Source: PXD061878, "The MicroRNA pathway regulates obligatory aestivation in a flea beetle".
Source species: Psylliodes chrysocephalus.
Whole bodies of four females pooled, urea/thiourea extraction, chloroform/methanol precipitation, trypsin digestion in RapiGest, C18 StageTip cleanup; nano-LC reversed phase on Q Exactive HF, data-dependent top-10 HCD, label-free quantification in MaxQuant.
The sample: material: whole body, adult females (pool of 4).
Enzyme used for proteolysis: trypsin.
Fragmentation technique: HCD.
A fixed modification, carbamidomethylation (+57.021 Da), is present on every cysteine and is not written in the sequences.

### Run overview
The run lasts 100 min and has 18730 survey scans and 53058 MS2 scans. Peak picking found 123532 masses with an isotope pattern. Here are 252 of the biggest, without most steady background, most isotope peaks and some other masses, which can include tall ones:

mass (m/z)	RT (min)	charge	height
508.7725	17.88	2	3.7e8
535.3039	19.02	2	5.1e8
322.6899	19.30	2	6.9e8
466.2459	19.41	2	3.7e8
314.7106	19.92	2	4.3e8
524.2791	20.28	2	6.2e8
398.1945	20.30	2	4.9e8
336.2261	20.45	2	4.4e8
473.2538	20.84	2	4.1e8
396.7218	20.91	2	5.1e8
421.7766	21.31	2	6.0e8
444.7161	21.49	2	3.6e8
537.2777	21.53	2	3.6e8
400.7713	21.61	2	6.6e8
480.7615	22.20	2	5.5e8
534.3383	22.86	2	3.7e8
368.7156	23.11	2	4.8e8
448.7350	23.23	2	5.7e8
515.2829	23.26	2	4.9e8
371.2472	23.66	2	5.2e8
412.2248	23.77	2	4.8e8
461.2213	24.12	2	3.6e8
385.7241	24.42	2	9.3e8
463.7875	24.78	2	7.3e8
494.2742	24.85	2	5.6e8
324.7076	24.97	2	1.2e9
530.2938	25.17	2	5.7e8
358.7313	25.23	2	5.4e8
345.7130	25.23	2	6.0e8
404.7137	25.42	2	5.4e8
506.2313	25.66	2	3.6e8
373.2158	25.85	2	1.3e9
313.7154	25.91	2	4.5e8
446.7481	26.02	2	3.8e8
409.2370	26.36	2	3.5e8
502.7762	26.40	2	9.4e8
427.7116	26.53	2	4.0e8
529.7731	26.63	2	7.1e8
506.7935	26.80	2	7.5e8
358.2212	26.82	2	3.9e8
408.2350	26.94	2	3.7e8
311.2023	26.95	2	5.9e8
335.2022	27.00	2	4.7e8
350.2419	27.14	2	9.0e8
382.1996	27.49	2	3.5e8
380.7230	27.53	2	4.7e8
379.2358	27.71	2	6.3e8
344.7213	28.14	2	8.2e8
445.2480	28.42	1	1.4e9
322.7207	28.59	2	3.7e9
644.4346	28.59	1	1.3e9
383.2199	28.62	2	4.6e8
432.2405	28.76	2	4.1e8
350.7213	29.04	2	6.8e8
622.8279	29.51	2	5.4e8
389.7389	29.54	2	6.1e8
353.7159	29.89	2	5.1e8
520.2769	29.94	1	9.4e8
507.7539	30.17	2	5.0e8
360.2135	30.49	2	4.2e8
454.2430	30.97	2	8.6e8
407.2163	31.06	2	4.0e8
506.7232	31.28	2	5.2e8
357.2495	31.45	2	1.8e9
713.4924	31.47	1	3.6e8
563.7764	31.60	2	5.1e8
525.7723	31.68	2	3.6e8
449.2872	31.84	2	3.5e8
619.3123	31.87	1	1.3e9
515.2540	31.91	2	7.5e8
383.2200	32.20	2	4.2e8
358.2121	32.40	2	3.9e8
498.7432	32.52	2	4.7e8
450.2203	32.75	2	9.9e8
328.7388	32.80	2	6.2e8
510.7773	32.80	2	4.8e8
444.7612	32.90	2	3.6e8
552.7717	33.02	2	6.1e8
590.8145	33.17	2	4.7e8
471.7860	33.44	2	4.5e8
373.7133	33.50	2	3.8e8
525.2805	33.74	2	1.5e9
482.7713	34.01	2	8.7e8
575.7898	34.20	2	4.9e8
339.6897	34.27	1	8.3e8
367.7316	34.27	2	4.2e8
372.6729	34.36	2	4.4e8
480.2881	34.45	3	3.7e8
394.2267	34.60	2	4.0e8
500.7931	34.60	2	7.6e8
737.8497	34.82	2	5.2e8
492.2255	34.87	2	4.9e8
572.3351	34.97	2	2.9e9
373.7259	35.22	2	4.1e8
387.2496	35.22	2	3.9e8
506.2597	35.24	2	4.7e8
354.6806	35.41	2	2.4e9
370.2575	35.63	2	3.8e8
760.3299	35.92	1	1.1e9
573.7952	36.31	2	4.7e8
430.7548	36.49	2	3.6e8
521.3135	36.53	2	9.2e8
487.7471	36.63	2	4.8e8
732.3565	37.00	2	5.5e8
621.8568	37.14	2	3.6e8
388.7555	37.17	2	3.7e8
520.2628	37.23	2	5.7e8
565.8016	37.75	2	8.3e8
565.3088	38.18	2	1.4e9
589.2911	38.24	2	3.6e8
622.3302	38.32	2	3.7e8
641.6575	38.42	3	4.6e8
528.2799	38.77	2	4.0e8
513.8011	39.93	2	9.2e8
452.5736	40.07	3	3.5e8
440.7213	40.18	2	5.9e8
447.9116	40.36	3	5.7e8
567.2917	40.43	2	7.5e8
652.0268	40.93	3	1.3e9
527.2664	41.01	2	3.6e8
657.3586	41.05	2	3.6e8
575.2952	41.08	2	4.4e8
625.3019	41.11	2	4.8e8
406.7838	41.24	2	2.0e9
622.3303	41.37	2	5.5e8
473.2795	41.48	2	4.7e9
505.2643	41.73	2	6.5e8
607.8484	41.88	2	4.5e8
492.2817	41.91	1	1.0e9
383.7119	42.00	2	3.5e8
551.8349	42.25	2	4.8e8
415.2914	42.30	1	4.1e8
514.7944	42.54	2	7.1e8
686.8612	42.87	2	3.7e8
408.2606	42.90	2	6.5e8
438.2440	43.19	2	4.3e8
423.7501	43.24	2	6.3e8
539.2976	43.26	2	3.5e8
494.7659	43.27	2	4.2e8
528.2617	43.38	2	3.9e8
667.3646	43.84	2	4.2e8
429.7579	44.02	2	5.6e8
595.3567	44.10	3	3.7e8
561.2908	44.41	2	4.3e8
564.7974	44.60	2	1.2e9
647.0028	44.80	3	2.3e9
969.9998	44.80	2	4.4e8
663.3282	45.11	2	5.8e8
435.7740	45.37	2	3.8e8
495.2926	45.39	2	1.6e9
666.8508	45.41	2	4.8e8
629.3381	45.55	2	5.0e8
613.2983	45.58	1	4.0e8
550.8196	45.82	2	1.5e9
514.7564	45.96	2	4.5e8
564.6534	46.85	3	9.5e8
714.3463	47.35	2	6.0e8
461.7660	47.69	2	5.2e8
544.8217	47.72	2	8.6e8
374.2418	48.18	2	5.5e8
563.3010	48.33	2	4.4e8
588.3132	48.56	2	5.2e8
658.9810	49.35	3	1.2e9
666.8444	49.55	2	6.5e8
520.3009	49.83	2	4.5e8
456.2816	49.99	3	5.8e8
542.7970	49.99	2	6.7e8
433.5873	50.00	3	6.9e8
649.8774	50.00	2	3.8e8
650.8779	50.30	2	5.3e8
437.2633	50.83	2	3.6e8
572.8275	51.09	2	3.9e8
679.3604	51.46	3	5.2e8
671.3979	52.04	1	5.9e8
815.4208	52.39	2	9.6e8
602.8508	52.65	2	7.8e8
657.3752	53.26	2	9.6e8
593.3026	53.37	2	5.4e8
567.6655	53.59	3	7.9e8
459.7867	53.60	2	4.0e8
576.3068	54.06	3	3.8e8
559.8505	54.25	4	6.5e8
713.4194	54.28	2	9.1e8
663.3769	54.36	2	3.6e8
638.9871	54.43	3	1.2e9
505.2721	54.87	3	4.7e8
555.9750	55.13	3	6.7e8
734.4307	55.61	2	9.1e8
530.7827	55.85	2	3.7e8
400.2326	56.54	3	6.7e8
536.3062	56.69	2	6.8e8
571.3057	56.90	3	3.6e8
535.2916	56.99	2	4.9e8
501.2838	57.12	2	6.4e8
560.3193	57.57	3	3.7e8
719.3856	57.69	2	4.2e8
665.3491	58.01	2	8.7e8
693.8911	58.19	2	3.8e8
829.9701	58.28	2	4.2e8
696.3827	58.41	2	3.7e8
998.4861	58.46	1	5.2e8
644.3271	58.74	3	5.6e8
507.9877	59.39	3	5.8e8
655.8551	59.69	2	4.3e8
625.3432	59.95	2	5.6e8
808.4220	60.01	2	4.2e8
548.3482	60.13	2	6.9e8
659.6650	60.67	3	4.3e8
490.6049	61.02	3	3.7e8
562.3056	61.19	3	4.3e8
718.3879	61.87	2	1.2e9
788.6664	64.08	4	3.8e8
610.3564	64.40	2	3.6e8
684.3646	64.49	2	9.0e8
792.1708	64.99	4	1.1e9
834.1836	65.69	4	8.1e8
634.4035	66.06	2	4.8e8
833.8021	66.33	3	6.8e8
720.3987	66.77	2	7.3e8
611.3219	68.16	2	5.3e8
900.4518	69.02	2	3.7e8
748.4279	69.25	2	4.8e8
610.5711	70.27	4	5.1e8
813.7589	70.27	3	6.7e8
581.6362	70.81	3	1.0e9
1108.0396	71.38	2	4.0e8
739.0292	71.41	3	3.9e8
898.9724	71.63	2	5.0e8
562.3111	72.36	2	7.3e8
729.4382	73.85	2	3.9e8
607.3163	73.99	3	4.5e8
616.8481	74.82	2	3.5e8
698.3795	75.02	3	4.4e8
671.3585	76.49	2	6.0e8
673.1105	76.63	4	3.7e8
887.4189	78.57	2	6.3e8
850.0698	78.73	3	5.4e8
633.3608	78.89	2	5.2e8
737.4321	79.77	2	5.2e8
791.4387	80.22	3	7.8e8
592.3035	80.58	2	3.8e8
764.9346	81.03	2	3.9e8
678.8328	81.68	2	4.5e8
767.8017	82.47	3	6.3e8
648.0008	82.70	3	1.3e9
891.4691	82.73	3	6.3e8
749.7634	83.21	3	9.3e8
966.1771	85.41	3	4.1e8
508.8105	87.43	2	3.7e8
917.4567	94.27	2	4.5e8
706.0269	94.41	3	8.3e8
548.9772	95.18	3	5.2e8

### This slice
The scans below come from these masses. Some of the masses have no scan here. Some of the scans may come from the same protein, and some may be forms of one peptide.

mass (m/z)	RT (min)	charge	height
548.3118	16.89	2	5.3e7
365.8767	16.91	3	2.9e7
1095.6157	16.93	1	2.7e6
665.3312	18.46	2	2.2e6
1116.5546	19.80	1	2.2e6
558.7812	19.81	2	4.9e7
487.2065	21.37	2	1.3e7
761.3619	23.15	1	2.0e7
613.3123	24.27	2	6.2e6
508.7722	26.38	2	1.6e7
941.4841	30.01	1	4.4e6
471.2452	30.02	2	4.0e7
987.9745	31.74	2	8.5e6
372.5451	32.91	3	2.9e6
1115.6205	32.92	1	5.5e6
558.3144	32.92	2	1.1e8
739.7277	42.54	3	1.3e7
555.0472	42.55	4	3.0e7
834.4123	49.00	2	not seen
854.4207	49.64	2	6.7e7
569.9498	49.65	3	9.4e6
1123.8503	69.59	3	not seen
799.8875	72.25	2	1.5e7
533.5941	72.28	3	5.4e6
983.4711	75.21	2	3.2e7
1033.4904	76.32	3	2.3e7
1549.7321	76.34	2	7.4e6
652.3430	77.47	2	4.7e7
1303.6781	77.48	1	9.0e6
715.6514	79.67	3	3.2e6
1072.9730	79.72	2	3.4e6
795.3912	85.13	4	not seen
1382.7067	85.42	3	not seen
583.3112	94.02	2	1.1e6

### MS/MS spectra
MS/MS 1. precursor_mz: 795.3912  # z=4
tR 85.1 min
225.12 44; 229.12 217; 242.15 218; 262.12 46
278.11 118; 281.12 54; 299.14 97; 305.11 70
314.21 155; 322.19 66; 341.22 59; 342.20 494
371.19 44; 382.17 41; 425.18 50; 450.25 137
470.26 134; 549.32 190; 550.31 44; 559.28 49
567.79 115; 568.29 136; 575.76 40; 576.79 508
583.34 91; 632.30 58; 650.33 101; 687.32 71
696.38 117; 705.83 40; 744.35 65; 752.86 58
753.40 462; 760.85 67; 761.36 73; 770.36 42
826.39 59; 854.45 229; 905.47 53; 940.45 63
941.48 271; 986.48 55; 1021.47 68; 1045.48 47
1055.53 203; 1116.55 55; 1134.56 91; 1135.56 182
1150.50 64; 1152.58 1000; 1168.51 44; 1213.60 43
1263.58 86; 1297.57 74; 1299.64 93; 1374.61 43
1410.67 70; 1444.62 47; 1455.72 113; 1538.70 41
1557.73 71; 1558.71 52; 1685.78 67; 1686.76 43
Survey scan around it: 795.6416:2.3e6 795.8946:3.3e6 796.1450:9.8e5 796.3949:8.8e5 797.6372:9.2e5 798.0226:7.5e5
Peptide matches:
  [Acetyl]-SVIQLETEDRLEYNFFPNSTGFVQFR, probability 0.99
Peak labels: b2 (229.12), internal IQ (242.15), internal NF (262.12), internal YN (278.11), internal PNS-H2O (281.12), internal PNS (299.14), a3 (314.21), y2 (322.19), internal VIQ (341.22), b3 (342.20), internal QLE (371.19), internal YNF (425.18), y3 (450.25), b4 (470.26), y4 (549.32), y10-H2O++ (567.79), y10-NH3++ (568.29), y10++ (576.79), b5 (583.34), y11++ (650.33), y5 (696.38), y6 (753.40), y7 (854.45), b15++ (940.45), y8 (941.48), y9 (1055.53), y10-H2O (1134.56), y10-NH3 (1135.56), y10 (1152.58), b10 (1213.60), y11 (1299.64), y23-NH3++ (1410.67), b12 (1455.72)

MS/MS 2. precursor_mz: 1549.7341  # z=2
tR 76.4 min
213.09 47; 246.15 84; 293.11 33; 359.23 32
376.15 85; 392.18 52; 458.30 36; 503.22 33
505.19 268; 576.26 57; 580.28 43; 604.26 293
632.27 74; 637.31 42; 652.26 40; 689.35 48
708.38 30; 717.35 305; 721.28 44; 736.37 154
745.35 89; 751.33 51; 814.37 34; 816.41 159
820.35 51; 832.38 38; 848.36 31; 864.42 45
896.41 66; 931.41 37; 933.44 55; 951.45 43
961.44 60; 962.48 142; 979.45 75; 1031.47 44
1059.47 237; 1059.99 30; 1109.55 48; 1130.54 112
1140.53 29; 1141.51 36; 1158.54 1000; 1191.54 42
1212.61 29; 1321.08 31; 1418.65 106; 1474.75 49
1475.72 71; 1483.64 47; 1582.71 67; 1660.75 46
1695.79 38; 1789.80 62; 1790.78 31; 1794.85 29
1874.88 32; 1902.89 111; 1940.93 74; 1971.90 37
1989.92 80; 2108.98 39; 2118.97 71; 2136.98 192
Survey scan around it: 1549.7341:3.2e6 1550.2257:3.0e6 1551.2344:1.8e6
Peptide matches:
  VQQSHGVCYVPYGGQELSFPDYEVLVQ, probability 0.99
Peak labels: internal PD (213.09), y2 (246.15), internal YE (293.11), y3 (359.23), internal PDY (376.15), internal YEV (392.18), y4 (458.30), internal PYGGQ (503.22), internal PDYE (505.19), b5 (580.28), internal PDYEV (604.26), internal PYGGQE (632.27), b6 (637.31), a7 (708.38), internal PDYEVL (717.35), b7 (736.37), b8 (896.41), y8 (962.48), a9 (1031.47), b9 (1059.47), b19-H2O++ (1059.99), y9 (1109.55), a10 (1130.54), b10-H2O (1140.53), b10-NH3 (1141.51), b10 (1158.54), b23++ (1321.08), b12 (1418.65), b15 (1660.75), b16 (1789.80), a17 (1874.88), b17 (1902.89), y17 (1940.93), b18-H2O (1971.90), b18 (1989.92), a19 (2108.98), b19-H2O (2118.97), b19 (2136.98)

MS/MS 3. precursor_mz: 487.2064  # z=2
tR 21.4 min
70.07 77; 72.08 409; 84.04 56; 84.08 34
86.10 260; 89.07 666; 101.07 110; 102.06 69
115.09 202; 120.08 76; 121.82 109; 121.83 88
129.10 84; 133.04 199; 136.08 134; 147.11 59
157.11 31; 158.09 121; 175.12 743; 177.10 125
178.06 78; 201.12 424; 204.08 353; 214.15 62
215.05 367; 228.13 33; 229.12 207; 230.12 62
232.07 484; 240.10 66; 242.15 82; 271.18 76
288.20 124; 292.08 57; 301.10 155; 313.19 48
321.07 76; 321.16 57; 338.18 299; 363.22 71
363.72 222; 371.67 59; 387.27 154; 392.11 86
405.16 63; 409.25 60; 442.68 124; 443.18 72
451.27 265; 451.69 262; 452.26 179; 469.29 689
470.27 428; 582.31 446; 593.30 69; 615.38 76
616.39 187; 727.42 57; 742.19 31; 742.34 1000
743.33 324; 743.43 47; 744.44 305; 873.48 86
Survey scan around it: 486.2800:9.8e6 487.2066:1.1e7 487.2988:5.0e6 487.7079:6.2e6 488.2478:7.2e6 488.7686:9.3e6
Peptide matches:
  ACCMLYR, probability 0.99
Peak labels: immonium L/I (86.10), immonium C(cam) (133.04), immonium Y (136.08), y1-H2O (157.11), y1-NH3 (158.09), y1 (175.12), a2 (204.08), b2 (232.07), y2-NH3 (321.16), y2 (338.18), y5++ (371.67), b3 (392.11), internal CML (405.16), y6-NH3++ (443.18), y3 (451.27), y6++ (451.69), y4 (582.31), y5 (742.34)

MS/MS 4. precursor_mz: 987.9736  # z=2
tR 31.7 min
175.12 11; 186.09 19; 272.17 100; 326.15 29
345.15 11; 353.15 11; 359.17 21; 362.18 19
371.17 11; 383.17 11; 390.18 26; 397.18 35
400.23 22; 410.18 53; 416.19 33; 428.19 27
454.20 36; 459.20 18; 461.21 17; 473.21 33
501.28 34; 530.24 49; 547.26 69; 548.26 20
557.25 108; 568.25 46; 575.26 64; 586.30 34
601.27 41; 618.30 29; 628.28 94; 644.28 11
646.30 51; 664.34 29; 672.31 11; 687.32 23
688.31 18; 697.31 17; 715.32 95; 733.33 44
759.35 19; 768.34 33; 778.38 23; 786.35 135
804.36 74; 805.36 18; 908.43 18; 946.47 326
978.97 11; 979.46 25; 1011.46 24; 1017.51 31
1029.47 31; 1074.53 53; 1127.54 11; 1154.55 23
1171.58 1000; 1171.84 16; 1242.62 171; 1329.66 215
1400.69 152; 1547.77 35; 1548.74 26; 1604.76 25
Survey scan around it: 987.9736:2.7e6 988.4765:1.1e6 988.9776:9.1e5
Peptide matches:
  AGGAGGGFASAPGAPANYTQPR, probability 0.99
Peak labels: y1 (175.12), b3 (186.09), y2 (272.17), b6-H2O (353.15), b6 (371.17), y3 (400.23), b7-H2O (410.18), b7 (428.19), y4 (501.28), a8 (547.26), b8-H2O (557.25), b8 (575.26), y11++ (586.30), a9 (618.30), b9-H2O (628.28), b9 (646.30), y5 (664.34), b10-H2O (715.32), b10 (733.33), y6 (778.38), b11-H2O (786.35), b11 (804.36), y8 (946.47), parent-H2O++ (978.97), parent-NH3++ (979.46), b14-H2O (1011.46), y9 (1017.51), b14 (1029.47), y10 (1074.53), y11-NH3 (1154.55), y11 (1171.58), y12 (1242.62), y13 (1329.66), y14 (1400.69), y15 (1547.77), y16 (1604.76)

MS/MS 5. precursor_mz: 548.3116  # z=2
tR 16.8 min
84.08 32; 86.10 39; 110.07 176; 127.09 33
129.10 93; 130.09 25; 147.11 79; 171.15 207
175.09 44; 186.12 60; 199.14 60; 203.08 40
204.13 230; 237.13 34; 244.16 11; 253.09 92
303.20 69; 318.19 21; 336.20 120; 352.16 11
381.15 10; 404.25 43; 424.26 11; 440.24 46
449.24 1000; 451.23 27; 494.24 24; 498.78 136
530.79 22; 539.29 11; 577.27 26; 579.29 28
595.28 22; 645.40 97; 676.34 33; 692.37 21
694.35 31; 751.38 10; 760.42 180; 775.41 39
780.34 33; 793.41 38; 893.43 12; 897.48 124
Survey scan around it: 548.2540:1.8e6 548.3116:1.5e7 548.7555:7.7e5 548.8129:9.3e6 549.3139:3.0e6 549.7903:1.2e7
Peptide matches:
  VVHDGALTVGK, probability 0.99
Peak labels: immonium K-NH3 (84.08), immonium L/I (86.10), immonium H (110.07), y1-H2O (129.10), y1-NH3 (130.09), y1 (147.11), a2 (171.15), y2-H2O (186.12), b2 (199.14), y2 (204.13), internal VH (237.13), internal HD (253.09), y3 (303.20), b3-H2O (318.19), b3 (336.20), internal VHD (352.16), internal HDGA (381.15), y4 (404.25), y9-H2O++ (440.24), y9++ (449.24), b4 (451.23), y10++ (498.78), b6 (579.29), y7 (645.40), b7 (692.37), y8 (760.42), b8-H2O (775.41), y9 (897.48)

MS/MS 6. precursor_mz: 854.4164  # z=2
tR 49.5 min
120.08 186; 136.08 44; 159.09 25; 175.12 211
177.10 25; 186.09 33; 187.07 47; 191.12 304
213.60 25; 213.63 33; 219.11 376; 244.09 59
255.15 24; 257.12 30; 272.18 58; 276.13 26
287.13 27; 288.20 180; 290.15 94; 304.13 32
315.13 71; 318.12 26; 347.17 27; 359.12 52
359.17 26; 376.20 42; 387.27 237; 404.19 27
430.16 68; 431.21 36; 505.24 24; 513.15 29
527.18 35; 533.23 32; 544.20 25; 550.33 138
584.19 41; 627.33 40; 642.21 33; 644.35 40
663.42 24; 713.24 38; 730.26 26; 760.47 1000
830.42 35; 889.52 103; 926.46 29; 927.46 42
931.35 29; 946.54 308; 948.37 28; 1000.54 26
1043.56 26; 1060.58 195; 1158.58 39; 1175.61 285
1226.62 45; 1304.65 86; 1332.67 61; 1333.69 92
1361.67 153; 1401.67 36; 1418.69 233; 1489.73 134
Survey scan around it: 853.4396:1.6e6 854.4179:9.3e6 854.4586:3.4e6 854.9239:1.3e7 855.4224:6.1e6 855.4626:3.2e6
Peptide matches:
  AFAGGEDNGEPLYVIR, probability 0.90
Peak labels: immonium F (120.08), immonium Y (136.08), y1 (175.12), internal AGG (186.09), internal GE (187.07), a2 (191.12), b2 (219.11), internal GGE (244.09), internal FAG (276.13), y2 (288.20), b3 (290.15), internal AGGE (315.13), b4 (347.17), internal EDN (359.12), a5 (376.20), y3 (387.27), b5 (404.19), a6 (505.24), b6 (533.23), y4 (550.33), y5 (663.42), y6 (760.47), y7 (889.52), b10-NH3 (931.35), y8 (946.54), b10 (948.37), y9-NH3 (1043.56), y9 (1060.58), y10-NH3 (1158.58), y10 (1175.61), y11 (1304.65), y12 (1361.67), y13-NH3 (1401.67), y13 (1418.69), y14 (1489.73)

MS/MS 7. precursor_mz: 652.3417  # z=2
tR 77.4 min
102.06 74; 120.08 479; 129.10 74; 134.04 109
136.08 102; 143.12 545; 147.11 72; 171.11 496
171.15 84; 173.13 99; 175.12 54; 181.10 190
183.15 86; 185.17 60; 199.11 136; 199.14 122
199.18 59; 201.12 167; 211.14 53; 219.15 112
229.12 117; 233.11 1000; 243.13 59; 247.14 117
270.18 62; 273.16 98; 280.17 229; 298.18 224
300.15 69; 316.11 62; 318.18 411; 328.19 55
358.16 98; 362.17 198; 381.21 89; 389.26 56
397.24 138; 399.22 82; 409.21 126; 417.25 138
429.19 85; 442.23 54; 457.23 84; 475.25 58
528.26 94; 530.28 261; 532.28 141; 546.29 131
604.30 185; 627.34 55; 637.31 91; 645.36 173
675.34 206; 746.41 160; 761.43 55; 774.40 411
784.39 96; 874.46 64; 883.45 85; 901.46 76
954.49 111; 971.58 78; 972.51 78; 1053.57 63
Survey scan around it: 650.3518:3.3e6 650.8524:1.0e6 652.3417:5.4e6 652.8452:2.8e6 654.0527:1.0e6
Peptide matches:
  AVFVDLEPTVVD, probability 0.99
Peak labels: immonium E (102.06), immonium F (120.08), y1 (134.04), a2 (143.12), b2 (171.11), internal VV-CO (171.15), internal TV-CO (173.13), internal PT-H2O (181.10), internal PT (199.11), internal VV (199.14), internal TV (201.12), internal VF-CO (219.15), internal DL (229.12), y2 (233.11), internal LE (243.13), internal VF (247.14), internal PTV-H2O (280.17), internal PTV (298.18), b3 (318.18), internal VDL (328.19), internal DLE (358.16), internal FVD (362.17), internal PTVV (397.24), b4 (417.25), internal VDLE (457.23), internal FVDL (475.25), y5 (530.28), b5 (532.28), b6 (645.36), a7 (746.41), b7 (774.40), b9-H2O (954.49), b9 (972.51), b10-H2O (1053.57)

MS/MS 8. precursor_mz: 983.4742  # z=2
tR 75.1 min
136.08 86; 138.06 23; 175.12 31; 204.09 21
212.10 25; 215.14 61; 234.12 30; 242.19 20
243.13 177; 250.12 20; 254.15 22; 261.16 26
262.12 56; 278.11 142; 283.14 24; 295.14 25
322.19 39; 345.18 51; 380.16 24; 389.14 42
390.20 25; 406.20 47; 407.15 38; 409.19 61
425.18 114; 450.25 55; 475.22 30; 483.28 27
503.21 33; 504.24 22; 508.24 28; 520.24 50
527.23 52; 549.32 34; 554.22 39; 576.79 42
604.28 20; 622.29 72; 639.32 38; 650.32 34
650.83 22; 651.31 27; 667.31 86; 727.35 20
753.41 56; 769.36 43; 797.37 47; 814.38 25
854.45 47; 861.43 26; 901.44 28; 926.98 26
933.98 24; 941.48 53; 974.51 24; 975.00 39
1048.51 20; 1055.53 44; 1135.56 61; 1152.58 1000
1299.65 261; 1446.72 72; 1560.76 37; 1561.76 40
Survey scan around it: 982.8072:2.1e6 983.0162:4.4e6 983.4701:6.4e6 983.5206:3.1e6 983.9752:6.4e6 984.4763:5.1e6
Against scan 1, the neutral mass is about 1212.60 Da lighter. The peaks in common include that scan's y4, y6, y7, y8, y9, y10, y10++ and y11.
Peptide matches:
  LEYNFFPNSTGFVQFR, probability 0.99
Peak labels: immonium Y (136.08), y1 (175.12), internal PN (212.10), a2 (215.14), internal NF-CO (234.12), b2 (243.13), internal YN-CO (250.12), internal NF (262.12), internal YN (278.11), internal FF (295.14), y2 (322.19), internal EYN-H2O (389.14), b3 (406.20), internal EYN (407.15), internal NFF (409.19), internal YNF (425.18), y3 (450.25), b4-NH3 (503.21), b4 (520.24), y4 (549.32), internal EYNF (554.22), y10++ (576.79), internal PNSTGF (604.28), a5 (639.32), b5 (667.31), y6 (753.41), b6 (814.38), y7 (854.45), y8 (941.48), y9 (1055.53), y10-NH3 (1135.56), y10 (1152.58), y11 (1299.65), y12 (1446.72), y13 (1560.76), y13 isotope (1561.76)

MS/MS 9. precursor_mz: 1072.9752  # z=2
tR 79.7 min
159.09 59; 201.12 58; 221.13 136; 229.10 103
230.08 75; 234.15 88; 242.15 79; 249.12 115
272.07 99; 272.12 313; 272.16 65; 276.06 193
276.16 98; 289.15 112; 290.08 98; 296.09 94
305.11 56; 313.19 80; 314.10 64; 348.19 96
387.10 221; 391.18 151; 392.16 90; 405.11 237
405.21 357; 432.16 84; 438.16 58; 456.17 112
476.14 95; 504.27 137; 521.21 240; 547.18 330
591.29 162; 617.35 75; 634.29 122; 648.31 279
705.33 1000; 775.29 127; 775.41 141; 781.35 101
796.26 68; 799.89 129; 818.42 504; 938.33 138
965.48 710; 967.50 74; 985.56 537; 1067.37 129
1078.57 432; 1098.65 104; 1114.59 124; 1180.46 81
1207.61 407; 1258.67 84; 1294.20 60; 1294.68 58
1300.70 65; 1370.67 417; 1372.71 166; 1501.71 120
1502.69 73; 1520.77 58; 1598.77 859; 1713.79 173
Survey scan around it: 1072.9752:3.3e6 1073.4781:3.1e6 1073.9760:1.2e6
Peptide matches:
  AAECDPMYEIFLGGWGNSK, probability 0.99
Peak labels: immonium W (159.09), internal PM (229.10), y2 (234.15), internal EC-H2O (272.07), b3 (272.12), internal CD (276.06), internal EC (290.08), y3 (348.19), internal ECD-H2O (387.10), internal PMY (392.16), internal ECD (405.11), y4 (405.21), b4 (432.16), internal AECD (476.14), internal PMYE (521.21), b5 (547.18), y5 (591.29), internal PMYEI (634.29), y6 (648.31), y7 (705.33), internal PMYEIF (781.35), y14++ (799.89), y8 (818.42), b8 (938.33), y9 (965.48), y10 (1078.57), b10 (1180.46), y11 (1207.61), y12 (1370.67), y13 (1501.71), y14 (1598.77), y15 (1713.79)

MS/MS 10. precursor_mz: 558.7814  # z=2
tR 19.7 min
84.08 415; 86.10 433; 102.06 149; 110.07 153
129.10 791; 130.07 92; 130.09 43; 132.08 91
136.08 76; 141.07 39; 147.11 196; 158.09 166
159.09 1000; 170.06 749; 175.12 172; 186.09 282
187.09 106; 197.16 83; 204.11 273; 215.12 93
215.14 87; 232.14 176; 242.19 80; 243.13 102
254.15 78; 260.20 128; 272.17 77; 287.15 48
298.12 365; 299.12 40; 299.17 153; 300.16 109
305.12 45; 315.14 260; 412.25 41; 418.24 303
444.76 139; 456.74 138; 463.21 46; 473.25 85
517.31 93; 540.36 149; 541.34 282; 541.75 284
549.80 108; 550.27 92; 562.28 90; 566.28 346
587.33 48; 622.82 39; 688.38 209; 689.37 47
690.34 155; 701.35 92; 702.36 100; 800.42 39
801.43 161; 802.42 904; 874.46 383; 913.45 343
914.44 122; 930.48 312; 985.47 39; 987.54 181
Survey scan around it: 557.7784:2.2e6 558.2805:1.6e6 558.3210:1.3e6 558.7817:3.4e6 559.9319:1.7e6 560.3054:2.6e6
Peptide matches:
  WQNGNVSVGR, probability 0.99
Peak labels: y1-NH3 (158.09), immonium W (159.09), y1 (175.12), y2-NH3 (215.12), y2 (232.14), a2 (287.15), b2-NH3 (298.12), y4 (418.24), y9-H2O++ (456.74), y5 (517.31), parent-NH3++ (550.27), y7 (688.38), y8 (802.42), y9-NH3 (913.45), y9 (930.48)

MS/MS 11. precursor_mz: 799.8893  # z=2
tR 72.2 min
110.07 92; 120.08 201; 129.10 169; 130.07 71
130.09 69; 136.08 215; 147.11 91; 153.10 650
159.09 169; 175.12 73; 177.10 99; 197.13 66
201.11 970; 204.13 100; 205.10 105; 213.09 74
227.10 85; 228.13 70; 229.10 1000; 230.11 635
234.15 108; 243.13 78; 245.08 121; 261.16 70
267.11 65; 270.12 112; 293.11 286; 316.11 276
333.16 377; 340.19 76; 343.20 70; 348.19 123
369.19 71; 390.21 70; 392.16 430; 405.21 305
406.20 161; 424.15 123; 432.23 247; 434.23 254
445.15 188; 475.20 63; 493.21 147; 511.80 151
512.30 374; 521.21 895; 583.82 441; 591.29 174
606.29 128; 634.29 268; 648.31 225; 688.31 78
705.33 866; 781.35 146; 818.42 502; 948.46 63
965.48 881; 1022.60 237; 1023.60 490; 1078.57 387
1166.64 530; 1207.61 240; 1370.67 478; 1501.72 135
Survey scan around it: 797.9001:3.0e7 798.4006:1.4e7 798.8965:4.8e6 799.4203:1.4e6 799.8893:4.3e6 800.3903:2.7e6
Compared with scan 9, the neutral mass is about 546.17 Da lighter. The peaks in common include that scan's y6, y7, y8, y9, y10, y11, y12 and y13. Moved by the same mass: scan 9's b8 to 392.16 (b3 here), b10 to 634.29 (b5 here).
Peptide matches:
  PMYEIFLGGWGNSK, probability 0.99
Peak labels: immonium F (120.08), y1-H2O (129.10), y1-NH3 (130.09), immonium Y (136.08), y1 (147.11), immonium W (159.09), a2 (201.11), internal LGG (228.13), b2 (229.10), y2 (234.15), internal EI (243.13), internal IF (261.16), internal YE (293.11), y3 (348.19), b3 (392.16), y4 (405.21), internal YEI (406.20), internal MYE (424.15), a4 (493.21), b4 (521.21), y5 (591.29), a5 (606.29), b5 (634.29), y6 (648.31), y7-NH3 (688.31), y7 (705.33), b6 (781.35), y8 (818.42), y9-NH3 (948.46), y9 (965.48), y10 (1078.57), y11 (1207.61), y12 (1370.67), y13 (1501.72)

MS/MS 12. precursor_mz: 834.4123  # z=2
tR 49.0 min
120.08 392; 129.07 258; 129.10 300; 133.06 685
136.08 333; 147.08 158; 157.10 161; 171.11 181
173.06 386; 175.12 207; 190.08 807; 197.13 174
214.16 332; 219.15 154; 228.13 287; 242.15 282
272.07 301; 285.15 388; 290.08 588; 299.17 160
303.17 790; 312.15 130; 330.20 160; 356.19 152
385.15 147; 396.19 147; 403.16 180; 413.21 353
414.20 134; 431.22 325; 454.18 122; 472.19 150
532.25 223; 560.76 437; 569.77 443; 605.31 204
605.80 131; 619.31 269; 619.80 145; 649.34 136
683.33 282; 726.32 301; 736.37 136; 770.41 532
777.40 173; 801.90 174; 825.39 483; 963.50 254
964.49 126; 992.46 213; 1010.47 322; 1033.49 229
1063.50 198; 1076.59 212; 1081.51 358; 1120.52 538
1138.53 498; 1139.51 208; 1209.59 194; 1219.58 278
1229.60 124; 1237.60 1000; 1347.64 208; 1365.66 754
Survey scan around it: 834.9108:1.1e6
Peptide matches:
  ECISVHVGQAGVQIGN, probability 0.99
Peak labels: internal AG (129.07), internal VG-CO (129.10), y1 (133.06), internal VG (157.10), internal IG (171.11), y2-NH3 (173.06), y2 (190.08), internal QI-CO (214.16), internal VQ (228.13), internal QI (242.15), b2-H2O (272.07), y3-H2O (285.15), b2 (290.08), internal QIG (299.17), y3 (303.17), internal VGQA (356.19), b3-H2O (385.15), b3 (403.16), y4-H2O (413.21), y4-NH3 (414.20), y4 (431.22), b4-H2O (472.19), b10-H2O++ (532.25), b11-H2O++ (560.76), b11++ (569.77), b13++ (683.33), b6 (726.32), b7 (825.39), b9-H2O (992.46), b9 (1010.47), b10-H2O (1063.50), b10 (1081.51), b11-H2O (1120.52), b11 (1138.53), b12-H2O (1219.58), b12 (1237.60), b13-H2O (1347.64), b13 (1365.66)

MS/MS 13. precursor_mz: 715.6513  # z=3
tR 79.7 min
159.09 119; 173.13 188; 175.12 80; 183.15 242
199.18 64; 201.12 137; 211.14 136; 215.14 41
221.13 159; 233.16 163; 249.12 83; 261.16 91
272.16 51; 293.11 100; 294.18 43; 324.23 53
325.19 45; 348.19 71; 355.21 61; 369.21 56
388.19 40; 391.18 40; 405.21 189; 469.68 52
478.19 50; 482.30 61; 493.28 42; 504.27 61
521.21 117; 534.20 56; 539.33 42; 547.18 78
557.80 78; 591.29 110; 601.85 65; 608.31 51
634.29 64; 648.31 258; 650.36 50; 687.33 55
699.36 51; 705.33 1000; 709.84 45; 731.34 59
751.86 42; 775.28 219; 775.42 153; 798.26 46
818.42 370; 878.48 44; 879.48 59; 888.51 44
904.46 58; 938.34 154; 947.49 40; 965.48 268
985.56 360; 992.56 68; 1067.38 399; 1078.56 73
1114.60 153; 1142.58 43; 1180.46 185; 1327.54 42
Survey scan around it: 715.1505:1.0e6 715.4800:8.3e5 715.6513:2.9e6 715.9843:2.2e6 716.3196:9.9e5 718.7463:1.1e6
The same neutral mass as scan 9, in a different charge state and at about the same time. Recurring here: that scan's y3, y4, y5, y6, y7, y8, y9 and y10.
Peptide matches:
  AAECDPMYEIFLGGWGNSK, probability 0.99
Peak labels: immonium W (159.09), internal IF-CO (233.16), internal IF (261.16), internal YE (293.11), y3 (348.19), y4-NH3 (388.19), y4 (405.21), internal PMYE (521.21), b5 (547.18), y5 (591.29), internal PMYEI (634.29), y6 (648.31), y7 (705.33), b7 (775.28), y8 (818.42), b8 (938.34), y9 (965.48), b9 (1067.38), y10 (1078.56), b10 (1180.46), b11 (1327.54)

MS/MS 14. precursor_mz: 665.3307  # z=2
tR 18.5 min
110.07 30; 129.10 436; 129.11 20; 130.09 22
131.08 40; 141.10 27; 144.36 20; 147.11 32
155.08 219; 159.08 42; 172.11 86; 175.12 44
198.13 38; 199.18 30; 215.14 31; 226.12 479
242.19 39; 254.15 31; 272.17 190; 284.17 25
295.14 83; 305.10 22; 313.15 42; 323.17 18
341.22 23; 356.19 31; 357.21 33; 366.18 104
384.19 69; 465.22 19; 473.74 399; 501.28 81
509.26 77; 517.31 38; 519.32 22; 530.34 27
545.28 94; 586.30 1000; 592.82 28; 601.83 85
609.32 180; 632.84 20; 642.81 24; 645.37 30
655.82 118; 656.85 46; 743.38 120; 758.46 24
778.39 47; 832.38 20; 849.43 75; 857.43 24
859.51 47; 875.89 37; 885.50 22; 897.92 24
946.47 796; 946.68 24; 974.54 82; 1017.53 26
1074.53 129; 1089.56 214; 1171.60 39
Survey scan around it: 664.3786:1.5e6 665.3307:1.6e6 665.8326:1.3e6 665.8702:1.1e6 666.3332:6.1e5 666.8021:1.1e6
Relative to scan 4, this peptide measures about 645.29 Da lighter. Shared peaks include scan 4's y2, y4, y6, y8, y9, y10, y11 and y11++. Moved by the same mass: that scan's b11 to 159.08 (b2 here), b14 to 384.19 (b5 here).
Peptide matches:
  SAPGAPANYTQPR, probability 0.99
Peak labels: a2 (131.08), internal PG (155.08), b2 (159.08), y1 (175.12), internal QP-CO (198.13), internal QP (226.12), y2 (272.17), b4-H2O (295.14), b4 (313.15), internal PGAP (323.17), a5 (356.19), b5-H2O (366.18), b5 (384.19), y8-NH3++ (465.22), y8++ (473.74), y4 (501.28), y9++ (509.26), y11++ (586.30), y6 (778.39), y7 (849.43), y8 (946.47), y9 (1017.53), y10 (1074.53), y11 (1171.60)

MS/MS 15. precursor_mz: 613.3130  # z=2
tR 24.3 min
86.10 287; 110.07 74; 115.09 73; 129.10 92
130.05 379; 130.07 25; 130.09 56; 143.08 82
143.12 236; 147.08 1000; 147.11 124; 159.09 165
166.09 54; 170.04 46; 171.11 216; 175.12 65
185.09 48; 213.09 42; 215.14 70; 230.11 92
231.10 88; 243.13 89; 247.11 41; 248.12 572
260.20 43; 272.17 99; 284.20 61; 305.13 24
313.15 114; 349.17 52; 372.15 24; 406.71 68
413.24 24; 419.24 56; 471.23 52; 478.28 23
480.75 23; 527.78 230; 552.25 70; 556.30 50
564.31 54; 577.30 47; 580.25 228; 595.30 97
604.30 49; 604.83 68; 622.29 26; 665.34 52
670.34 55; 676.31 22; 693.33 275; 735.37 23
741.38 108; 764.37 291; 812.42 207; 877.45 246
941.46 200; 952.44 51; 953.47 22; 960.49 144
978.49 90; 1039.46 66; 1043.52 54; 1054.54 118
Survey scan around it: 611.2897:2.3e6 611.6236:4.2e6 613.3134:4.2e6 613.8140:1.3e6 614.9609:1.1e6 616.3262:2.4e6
Peptide matches:
  AANDAHIALTTQ, probability 0.99
Peak labels: immonium L/I (86.10), immonium H (110.07), a2 (115.09), y1-NH3 (130.05), b2 (143.08), y1 (147.08), internal LT (215.14), y2-H2O (230.11), y2-NH3 (231.10), y2 (248.12), y3 (349.17), b4 (372.15), b10-H2O++ (480.75), a6 (552.25), b6 (580.25), parent-H2O++ (604.30), a7 (665.34), b7 (693.33), b8 (764.37), b9 (877.45), b10-H2O (960.49), b10 (978.49)

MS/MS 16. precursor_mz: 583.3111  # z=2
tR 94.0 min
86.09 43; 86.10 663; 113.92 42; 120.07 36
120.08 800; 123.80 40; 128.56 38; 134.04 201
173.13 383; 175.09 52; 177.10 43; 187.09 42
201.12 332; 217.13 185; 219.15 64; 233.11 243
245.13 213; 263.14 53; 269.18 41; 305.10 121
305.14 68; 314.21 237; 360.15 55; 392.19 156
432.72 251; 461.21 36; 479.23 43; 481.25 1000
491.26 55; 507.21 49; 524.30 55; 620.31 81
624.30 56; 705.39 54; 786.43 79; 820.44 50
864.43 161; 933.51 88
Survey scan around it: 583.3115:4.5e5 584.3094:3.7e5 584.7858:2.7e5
Peptide matches: unknown

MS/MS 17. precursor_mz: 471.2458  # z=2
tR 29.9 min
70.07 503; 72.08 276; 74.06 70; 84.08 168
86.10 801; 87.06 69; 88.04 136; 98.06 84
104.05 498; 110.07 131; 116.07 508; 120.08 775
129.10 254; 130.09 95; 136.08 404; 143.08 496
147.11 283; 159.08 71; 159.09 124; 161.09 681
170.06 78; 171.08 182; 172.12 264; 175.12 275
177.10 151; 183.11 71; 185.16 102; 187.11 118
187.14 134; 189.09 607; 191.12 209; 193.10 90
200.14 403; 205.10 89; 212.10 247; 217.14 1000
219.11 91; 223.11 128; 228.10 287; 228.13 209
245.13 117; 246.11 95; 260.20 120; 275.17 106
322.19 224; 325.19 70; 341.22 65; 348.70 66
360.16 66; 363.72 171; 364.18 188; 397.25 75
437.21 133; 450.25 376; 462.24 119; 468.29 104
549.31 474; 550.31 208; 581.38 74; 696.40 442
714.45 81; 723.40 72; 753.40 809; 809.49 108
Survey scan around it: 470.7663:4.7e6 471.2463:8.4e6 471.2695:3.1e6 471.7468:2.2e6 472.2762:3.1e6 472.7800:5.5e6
Relative to scan 8, this peptide measures about 1024.46 Da lighter. Shared peaks include that scan's y1, y2, y3, y4 and y6.
Peptide matches:
  STGFVQFR, probability 0.99
Peak labels: immonium V (72.08), immonium T (74.06), immonium F (120.08), a2 (161.09), b2-H2O (171.08), y1 (175.12), b2 (189.09), b3-H2O (228.10), b3 (246.11), y2 (322.19), y5++ (348.70), y3 (450.25), parent-H2O++ (462.24), y4 (549.31), y6 (753.40)

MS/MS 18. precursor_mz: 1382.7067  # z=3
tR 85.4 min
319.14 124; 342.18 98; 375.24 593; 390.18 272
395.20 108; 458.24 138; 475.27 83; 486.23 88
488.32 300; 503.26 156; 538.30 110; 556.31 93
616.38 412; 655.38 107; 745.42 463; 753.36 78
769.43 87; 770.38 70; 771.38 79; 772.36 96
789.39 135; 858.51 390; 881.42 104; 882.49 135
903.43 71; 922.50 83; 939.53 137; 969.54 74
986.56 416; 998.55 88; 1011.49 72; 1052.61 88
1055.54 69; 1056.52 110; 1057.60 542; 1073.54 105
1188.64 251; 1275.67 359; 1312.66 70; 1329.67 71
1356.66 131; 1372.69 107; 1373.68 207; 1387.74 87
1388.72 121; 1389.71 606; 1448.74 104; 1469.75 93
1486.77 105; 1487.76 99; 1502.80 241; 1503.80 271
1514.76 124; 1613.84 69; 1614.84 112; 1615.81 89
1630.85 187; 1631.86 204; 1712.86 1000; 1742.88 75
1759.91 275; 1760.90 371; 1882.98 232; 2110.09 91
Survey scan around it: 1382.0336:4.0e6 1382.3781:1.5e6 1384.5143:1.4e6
Peptide matches: no peptide assigned

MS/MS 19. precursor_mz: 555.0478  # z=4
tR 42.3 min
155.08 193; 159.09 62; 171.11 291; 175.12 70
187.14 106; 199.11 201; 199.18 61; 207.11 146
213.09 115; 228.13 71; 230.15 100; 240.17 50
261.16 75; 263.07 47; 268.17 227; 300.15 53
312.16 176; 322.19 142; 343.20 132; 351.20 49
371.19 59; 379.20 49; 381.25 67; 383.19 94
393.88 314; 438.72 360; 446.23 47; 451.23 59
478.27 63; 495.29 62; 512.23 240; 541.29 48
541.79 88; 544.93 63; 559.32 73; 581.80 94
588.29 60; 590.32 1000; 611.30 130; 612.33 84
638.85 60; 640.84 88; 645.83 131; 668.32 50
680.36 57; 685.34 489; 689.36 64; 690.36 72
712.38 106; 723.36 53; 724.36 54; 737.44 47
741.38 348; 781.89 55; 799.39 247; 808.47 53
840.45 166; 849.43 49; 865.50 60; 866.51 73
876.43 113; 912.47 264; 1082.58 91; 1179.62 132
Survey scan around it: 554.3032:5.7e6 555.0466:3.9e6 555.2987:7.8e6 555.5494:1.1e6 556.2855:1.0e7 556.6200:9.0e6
Peptide matches:
  TKPDVAEVPTPGILNPHEFR, probability 0.99
Peak labels: internal PG (155.08), internal VA (171.11), y1 (175.12), internal PT (199.11), internal PD (213.09), internal LN (228.13), b2 (230.15), internal PGI (268.17), internal VAE (300.15), internal PDV (312.16), y2 (322.19), b7++ (371.19), internal PGIL (381.25), internal PDVA (383.19), y10+++ (393.88), y3 (451.23), internal PGILN (495.29), internal PDVAE (512.23), b5 (541.29), y9++ (541.79), y10-NH3++ (581.80), y4 (588.29), y10++ (590.32), internal PDVAEV (611.30), b6 (612.33), y11++ (640.84), y5-NH3 (668.32), y12-H2O++ (680.36), y5 (685.34), y12++ (689.36), b7-H2O (723.36), b7-NH3 (724.36), b7 (741.38), y6 (799.39), b8 (840.45), y7 (912.47), y9 (1082.58), y10 (1179.62)

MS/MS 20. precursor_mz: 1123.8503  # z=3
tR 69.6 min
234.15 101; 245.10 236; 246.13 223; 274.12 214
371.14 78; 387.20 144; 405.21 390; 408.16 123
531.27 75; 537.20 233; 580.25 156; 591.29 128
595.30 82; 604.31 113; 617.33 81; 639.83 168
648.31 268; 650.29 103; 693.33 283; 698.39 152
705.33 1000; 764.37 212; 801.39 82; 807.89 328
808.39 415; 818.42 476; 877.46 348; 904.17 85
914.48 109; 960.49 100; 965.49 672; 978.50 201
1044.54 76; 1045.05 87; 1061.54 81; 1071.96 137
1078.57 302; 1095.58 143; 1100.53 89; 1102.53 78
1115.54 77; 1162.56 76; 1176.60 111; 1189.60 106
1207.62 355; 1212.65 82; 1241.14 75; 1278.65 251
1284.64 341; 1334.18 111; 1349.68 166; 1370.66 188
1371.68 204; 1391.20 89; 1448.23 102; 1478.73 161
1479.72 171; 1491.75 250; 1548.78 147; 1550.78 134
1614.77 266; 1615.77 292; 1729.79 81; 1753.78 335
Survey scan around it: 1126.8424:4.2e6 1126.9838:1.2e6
Peptide matches:
  AANDAHIALTTQAAECDPM[Oxidation]YEIFLGGWGNSK picked at isotope +2, probability 0.95
Peak labels: y2 (234.15), internal PM[Oxidation] (245.10), y4-H2O (387.20), y4 (405.21), internal PM[Oxidation]Y (408.16), b11-H2O++ (531.27), internal PM[Oxidation]YE (537.20), b6 (580.25), y5 (591.29), b12-H2O++ (595.30), b12++ (604.31), b13++ (639.83), y6 (648.31), internal PM[Oxidation]YEI (650.29), b7 (693.33), y7 (705.33), b8 (764.37), y8-NH3 (801.39), y14++ (807.89), y14++ isotope (808.39), y8 (818.42), b9 (877.46), b10-H2O (960.49), y9 (965.49), b10 (978.50), b11-H2O (1061.54), b20-H2O++ (1071.96), y10 (1078.57), b12-H2O (1189.60), b12 (1207.62), b13 (1278.65), b14 (1349.68), y12 (1370.66), b15 (1478.73), b15 isotope (1479.72), y14 (1614.77), y14 isotope (1615.77), y15 (1729.79), b17 (1753.78)

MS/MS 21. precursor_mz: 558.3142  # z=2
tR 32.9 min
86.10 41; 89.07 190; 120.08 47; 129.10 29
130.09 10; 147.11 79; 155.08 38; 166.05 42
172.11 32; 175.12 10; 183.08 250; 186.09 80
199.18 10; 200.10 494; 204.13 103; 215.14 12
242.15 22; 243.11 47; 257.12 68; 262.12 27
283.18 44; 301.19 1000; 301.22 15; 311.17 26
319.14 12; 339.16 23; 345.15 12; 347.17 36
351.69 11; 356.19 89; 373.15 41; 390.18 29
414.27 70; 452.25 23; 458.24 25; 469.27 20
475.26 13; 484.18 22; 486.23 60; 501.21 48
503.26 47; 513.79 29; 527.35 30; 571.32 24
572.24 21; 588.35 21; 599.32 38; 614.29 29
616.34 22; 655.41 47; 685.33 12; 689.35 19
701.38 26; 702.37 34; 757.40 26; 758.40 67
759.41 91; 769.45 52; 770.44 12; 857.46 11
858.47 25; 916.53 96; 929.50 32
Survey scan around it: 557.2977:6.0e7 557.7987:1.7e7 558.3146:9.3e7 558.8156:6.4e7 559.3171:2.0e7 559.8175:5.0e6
Peptide matches:
  AQFNGALIPGK, probability 0.99
Peak labels: immonium L/I (86.10), immonium F (120.08), y1-H2O (129.10), y1-NH3 (130.09), y1 (147.11), internal PG (155.08), a2 (172.11), b2-NH3 (183.08), b2 (200.10), y2 (204.13), internal GAL (242.15), internal NGA (243.11), internal FN (262.12), y3-H2O (283.18), y3 (301.19), internal FNG (319.14), b3 (347.17), internal NGAL (356.19), internal QFN (390.18), y4 (414.27), b5-NH3 (501.21), y5 (527.35), b6-NH3 (572.24), y7 (655.41), b7-NH3 (685.33), y8 (769.45), y9 (916.53)

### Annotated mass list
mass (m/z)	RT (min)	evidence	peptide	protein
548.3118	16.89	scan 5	VVHDGALTVGK	Farnesoic acid O-methyl transferase domain-containing protein (A0A9P0CVC4)
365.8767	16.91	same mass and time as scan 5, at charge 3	VVHDGALTVGK	Farnesoic acid O-methyl transferase domain-containing protein (A0A9P0CVC4)
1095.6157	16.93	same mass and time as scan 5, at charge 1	VVHDGALTVGK	Farnesoic acid O-methyl transferase domain-containing protein (A0A9P0CVC4)
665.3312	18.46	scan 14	SAPGAPANYTQPR	Farnesoic acid O-methyl transferase domain-containing protein (A0A9P0CVC4)
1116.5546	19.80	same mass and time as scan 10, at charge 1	WQNGNVSVGR	Farnesoic acid O-methyl transferase domain-containing protein (A0A9P0CVC4)
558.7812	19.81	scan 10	WQNGNVSVGR	Farnesoic acid O-methyl transferase domain-containing protein (A0A9P0CVC4)
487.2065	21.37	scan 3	ACCMLYR	Tubulin alpha chain (A0A9P0CXL6)
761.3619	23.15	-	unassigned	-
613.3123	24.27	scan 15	AANDAHIALTTQ	Farnesoic acid O-methyl transferase domain-containing protein (A0A9P0CVC4)
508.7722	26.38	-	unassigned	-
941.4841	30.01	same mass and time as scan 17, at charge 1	STGFVQFR	Farnesoic acid O-methyl transferase domain-containing protein (A0A9P0CVC4)
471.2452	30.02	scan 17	STGFVQFR	Farnesoic acid O-methyl transferase domain-containing protein (A0A9P0CVC4)
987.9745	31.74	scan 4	AGGAGGGFASAPGAPANYTQPR	Farnesoic acid O-methyl transferase domain-containing protein (A0A9P0CVC4)
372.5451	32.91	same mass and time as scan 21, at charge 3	AQFNGALIPGK	Farnesoic acid O-methyl transferase domain-containing protein (A0A9P0CVC4)
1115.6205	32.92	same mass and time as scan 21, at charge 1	AQFNGALIPGK	Farnesoic acid O-methyl transferase domain-containing protein (A0A9P0CVC4)
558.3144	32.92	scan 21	AQFNGALIPGK	Farnesoic acid O-methyl transferase domain-containing protein (A0A9P0CVC4)
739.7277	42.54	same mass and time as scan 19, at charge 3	TKPDVAEVPTPGILNPHEFR	Farnesoic acid O-methyl transferase domain-containing protein (A0A9P0CVC4)
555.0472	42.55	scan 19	TKPDVAEVPTPGILNPHEFR	Farnesoic acid O-methyl transferase domain-containing protein (A0A9P0CVC4)
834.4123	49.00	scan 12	ECISVHVGQAGVQIGN	Tubulin alpha chain (A0A9P0CXL6)
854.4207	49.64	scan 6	AFAGGEDNGEPLYVIR	Farnesoic acid O-methyl transferase domain-containing protein (A0A9P0CVC4)
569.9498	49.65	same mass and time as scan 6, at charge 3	AFAGGEDNGEPLYVIR	Farnesoic acid O-methyl transferase domain-containing protein (A0A9P0CVC4)
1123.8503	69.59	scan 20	AANDAHIALTTQAAECDPM[Oxidation]YEIFLGGWGNSK picked at isotope +2	Farnesoic acid O-methyl transferase domain-containing protein (A0A9P0CVC4)
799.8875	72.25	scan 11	PMYEIFLGGWGNSK	Farnesoic acid O-methyl transferase domain-containing protein (A0A9P0CVC4)
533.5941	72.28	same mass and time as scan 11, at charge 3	PMYEIFLGGWGNSK	Farnesoic acid O-methyl transferase domain-containing protein (A0A9P0CVC4)
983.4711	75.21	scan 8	LEYNFFPNSTGFVQFR	Farnesoic acid O-methyl transferase domain-containing protein (A0A9P0CVC4)
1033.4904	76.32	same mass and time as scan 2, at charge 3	VQQSHGVCYVPYGGQELSFPDYEVLVQ	Farnesoic acid O-methyl transferase domain-containing protein (A0A9P0CVC4)
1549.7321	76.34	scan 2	VQQSHGVCYVPYGGQELSFPDYEVLVQ	Farnesoic acid O-methyl transferase domain-containing protein (A0A9P0CVC4)
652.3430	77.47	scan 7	AVFVDLEPTVVD	Tubulin alpha chain (A0A9P0CXL6)
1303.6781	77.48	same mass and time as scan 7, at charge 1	AVFVDLEPTVVD	Tubulin alpha chain (A0A9P0CXL6)
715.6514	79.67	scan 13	AAECDPMYEIFLGGWGNSK	Farnesoic acid O-methyl transferase domain-containing protein (A0A9P0CVC4)
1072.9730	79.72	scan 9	AAECDPMYEIFLGGWGNSK	Farnesoic acid O-methyl transferase domain-containing protein (A0A9P0CVC4)
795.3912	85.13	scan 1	[Acetyl]-SVIQLETEDRLEYNFFPNSTGFVQFR	Farnesoic acid O-methyl transferase domain-containing protein (A0A9P0CVC4)
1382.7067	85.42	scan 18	unassigned	-
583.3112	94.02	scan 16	unassigned	-

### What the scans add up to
- Scans 1, 2, 4, 5, 6, 8, 9, 10, 11, 13, 14, 15, 17, 19, 20 and 21: 15 peptides of Farnesoic acid O-methyl transferase domain-containing protein (PSYICH_LOCUS7491, A0A9P0CVC4). These scans cover residues 2-27, 30-60, 68-87, 93-102, 142-163, 183-209 and 270-307 of its 307 residues.
- Scans 3, 7 and 12: 3 peptides of Tubulin alpha chain (PSYICH_LOCUS8490, A0A9P0CXL6). These scans cover residues 3-18, 65-76 and 314-320 of its 450 residues.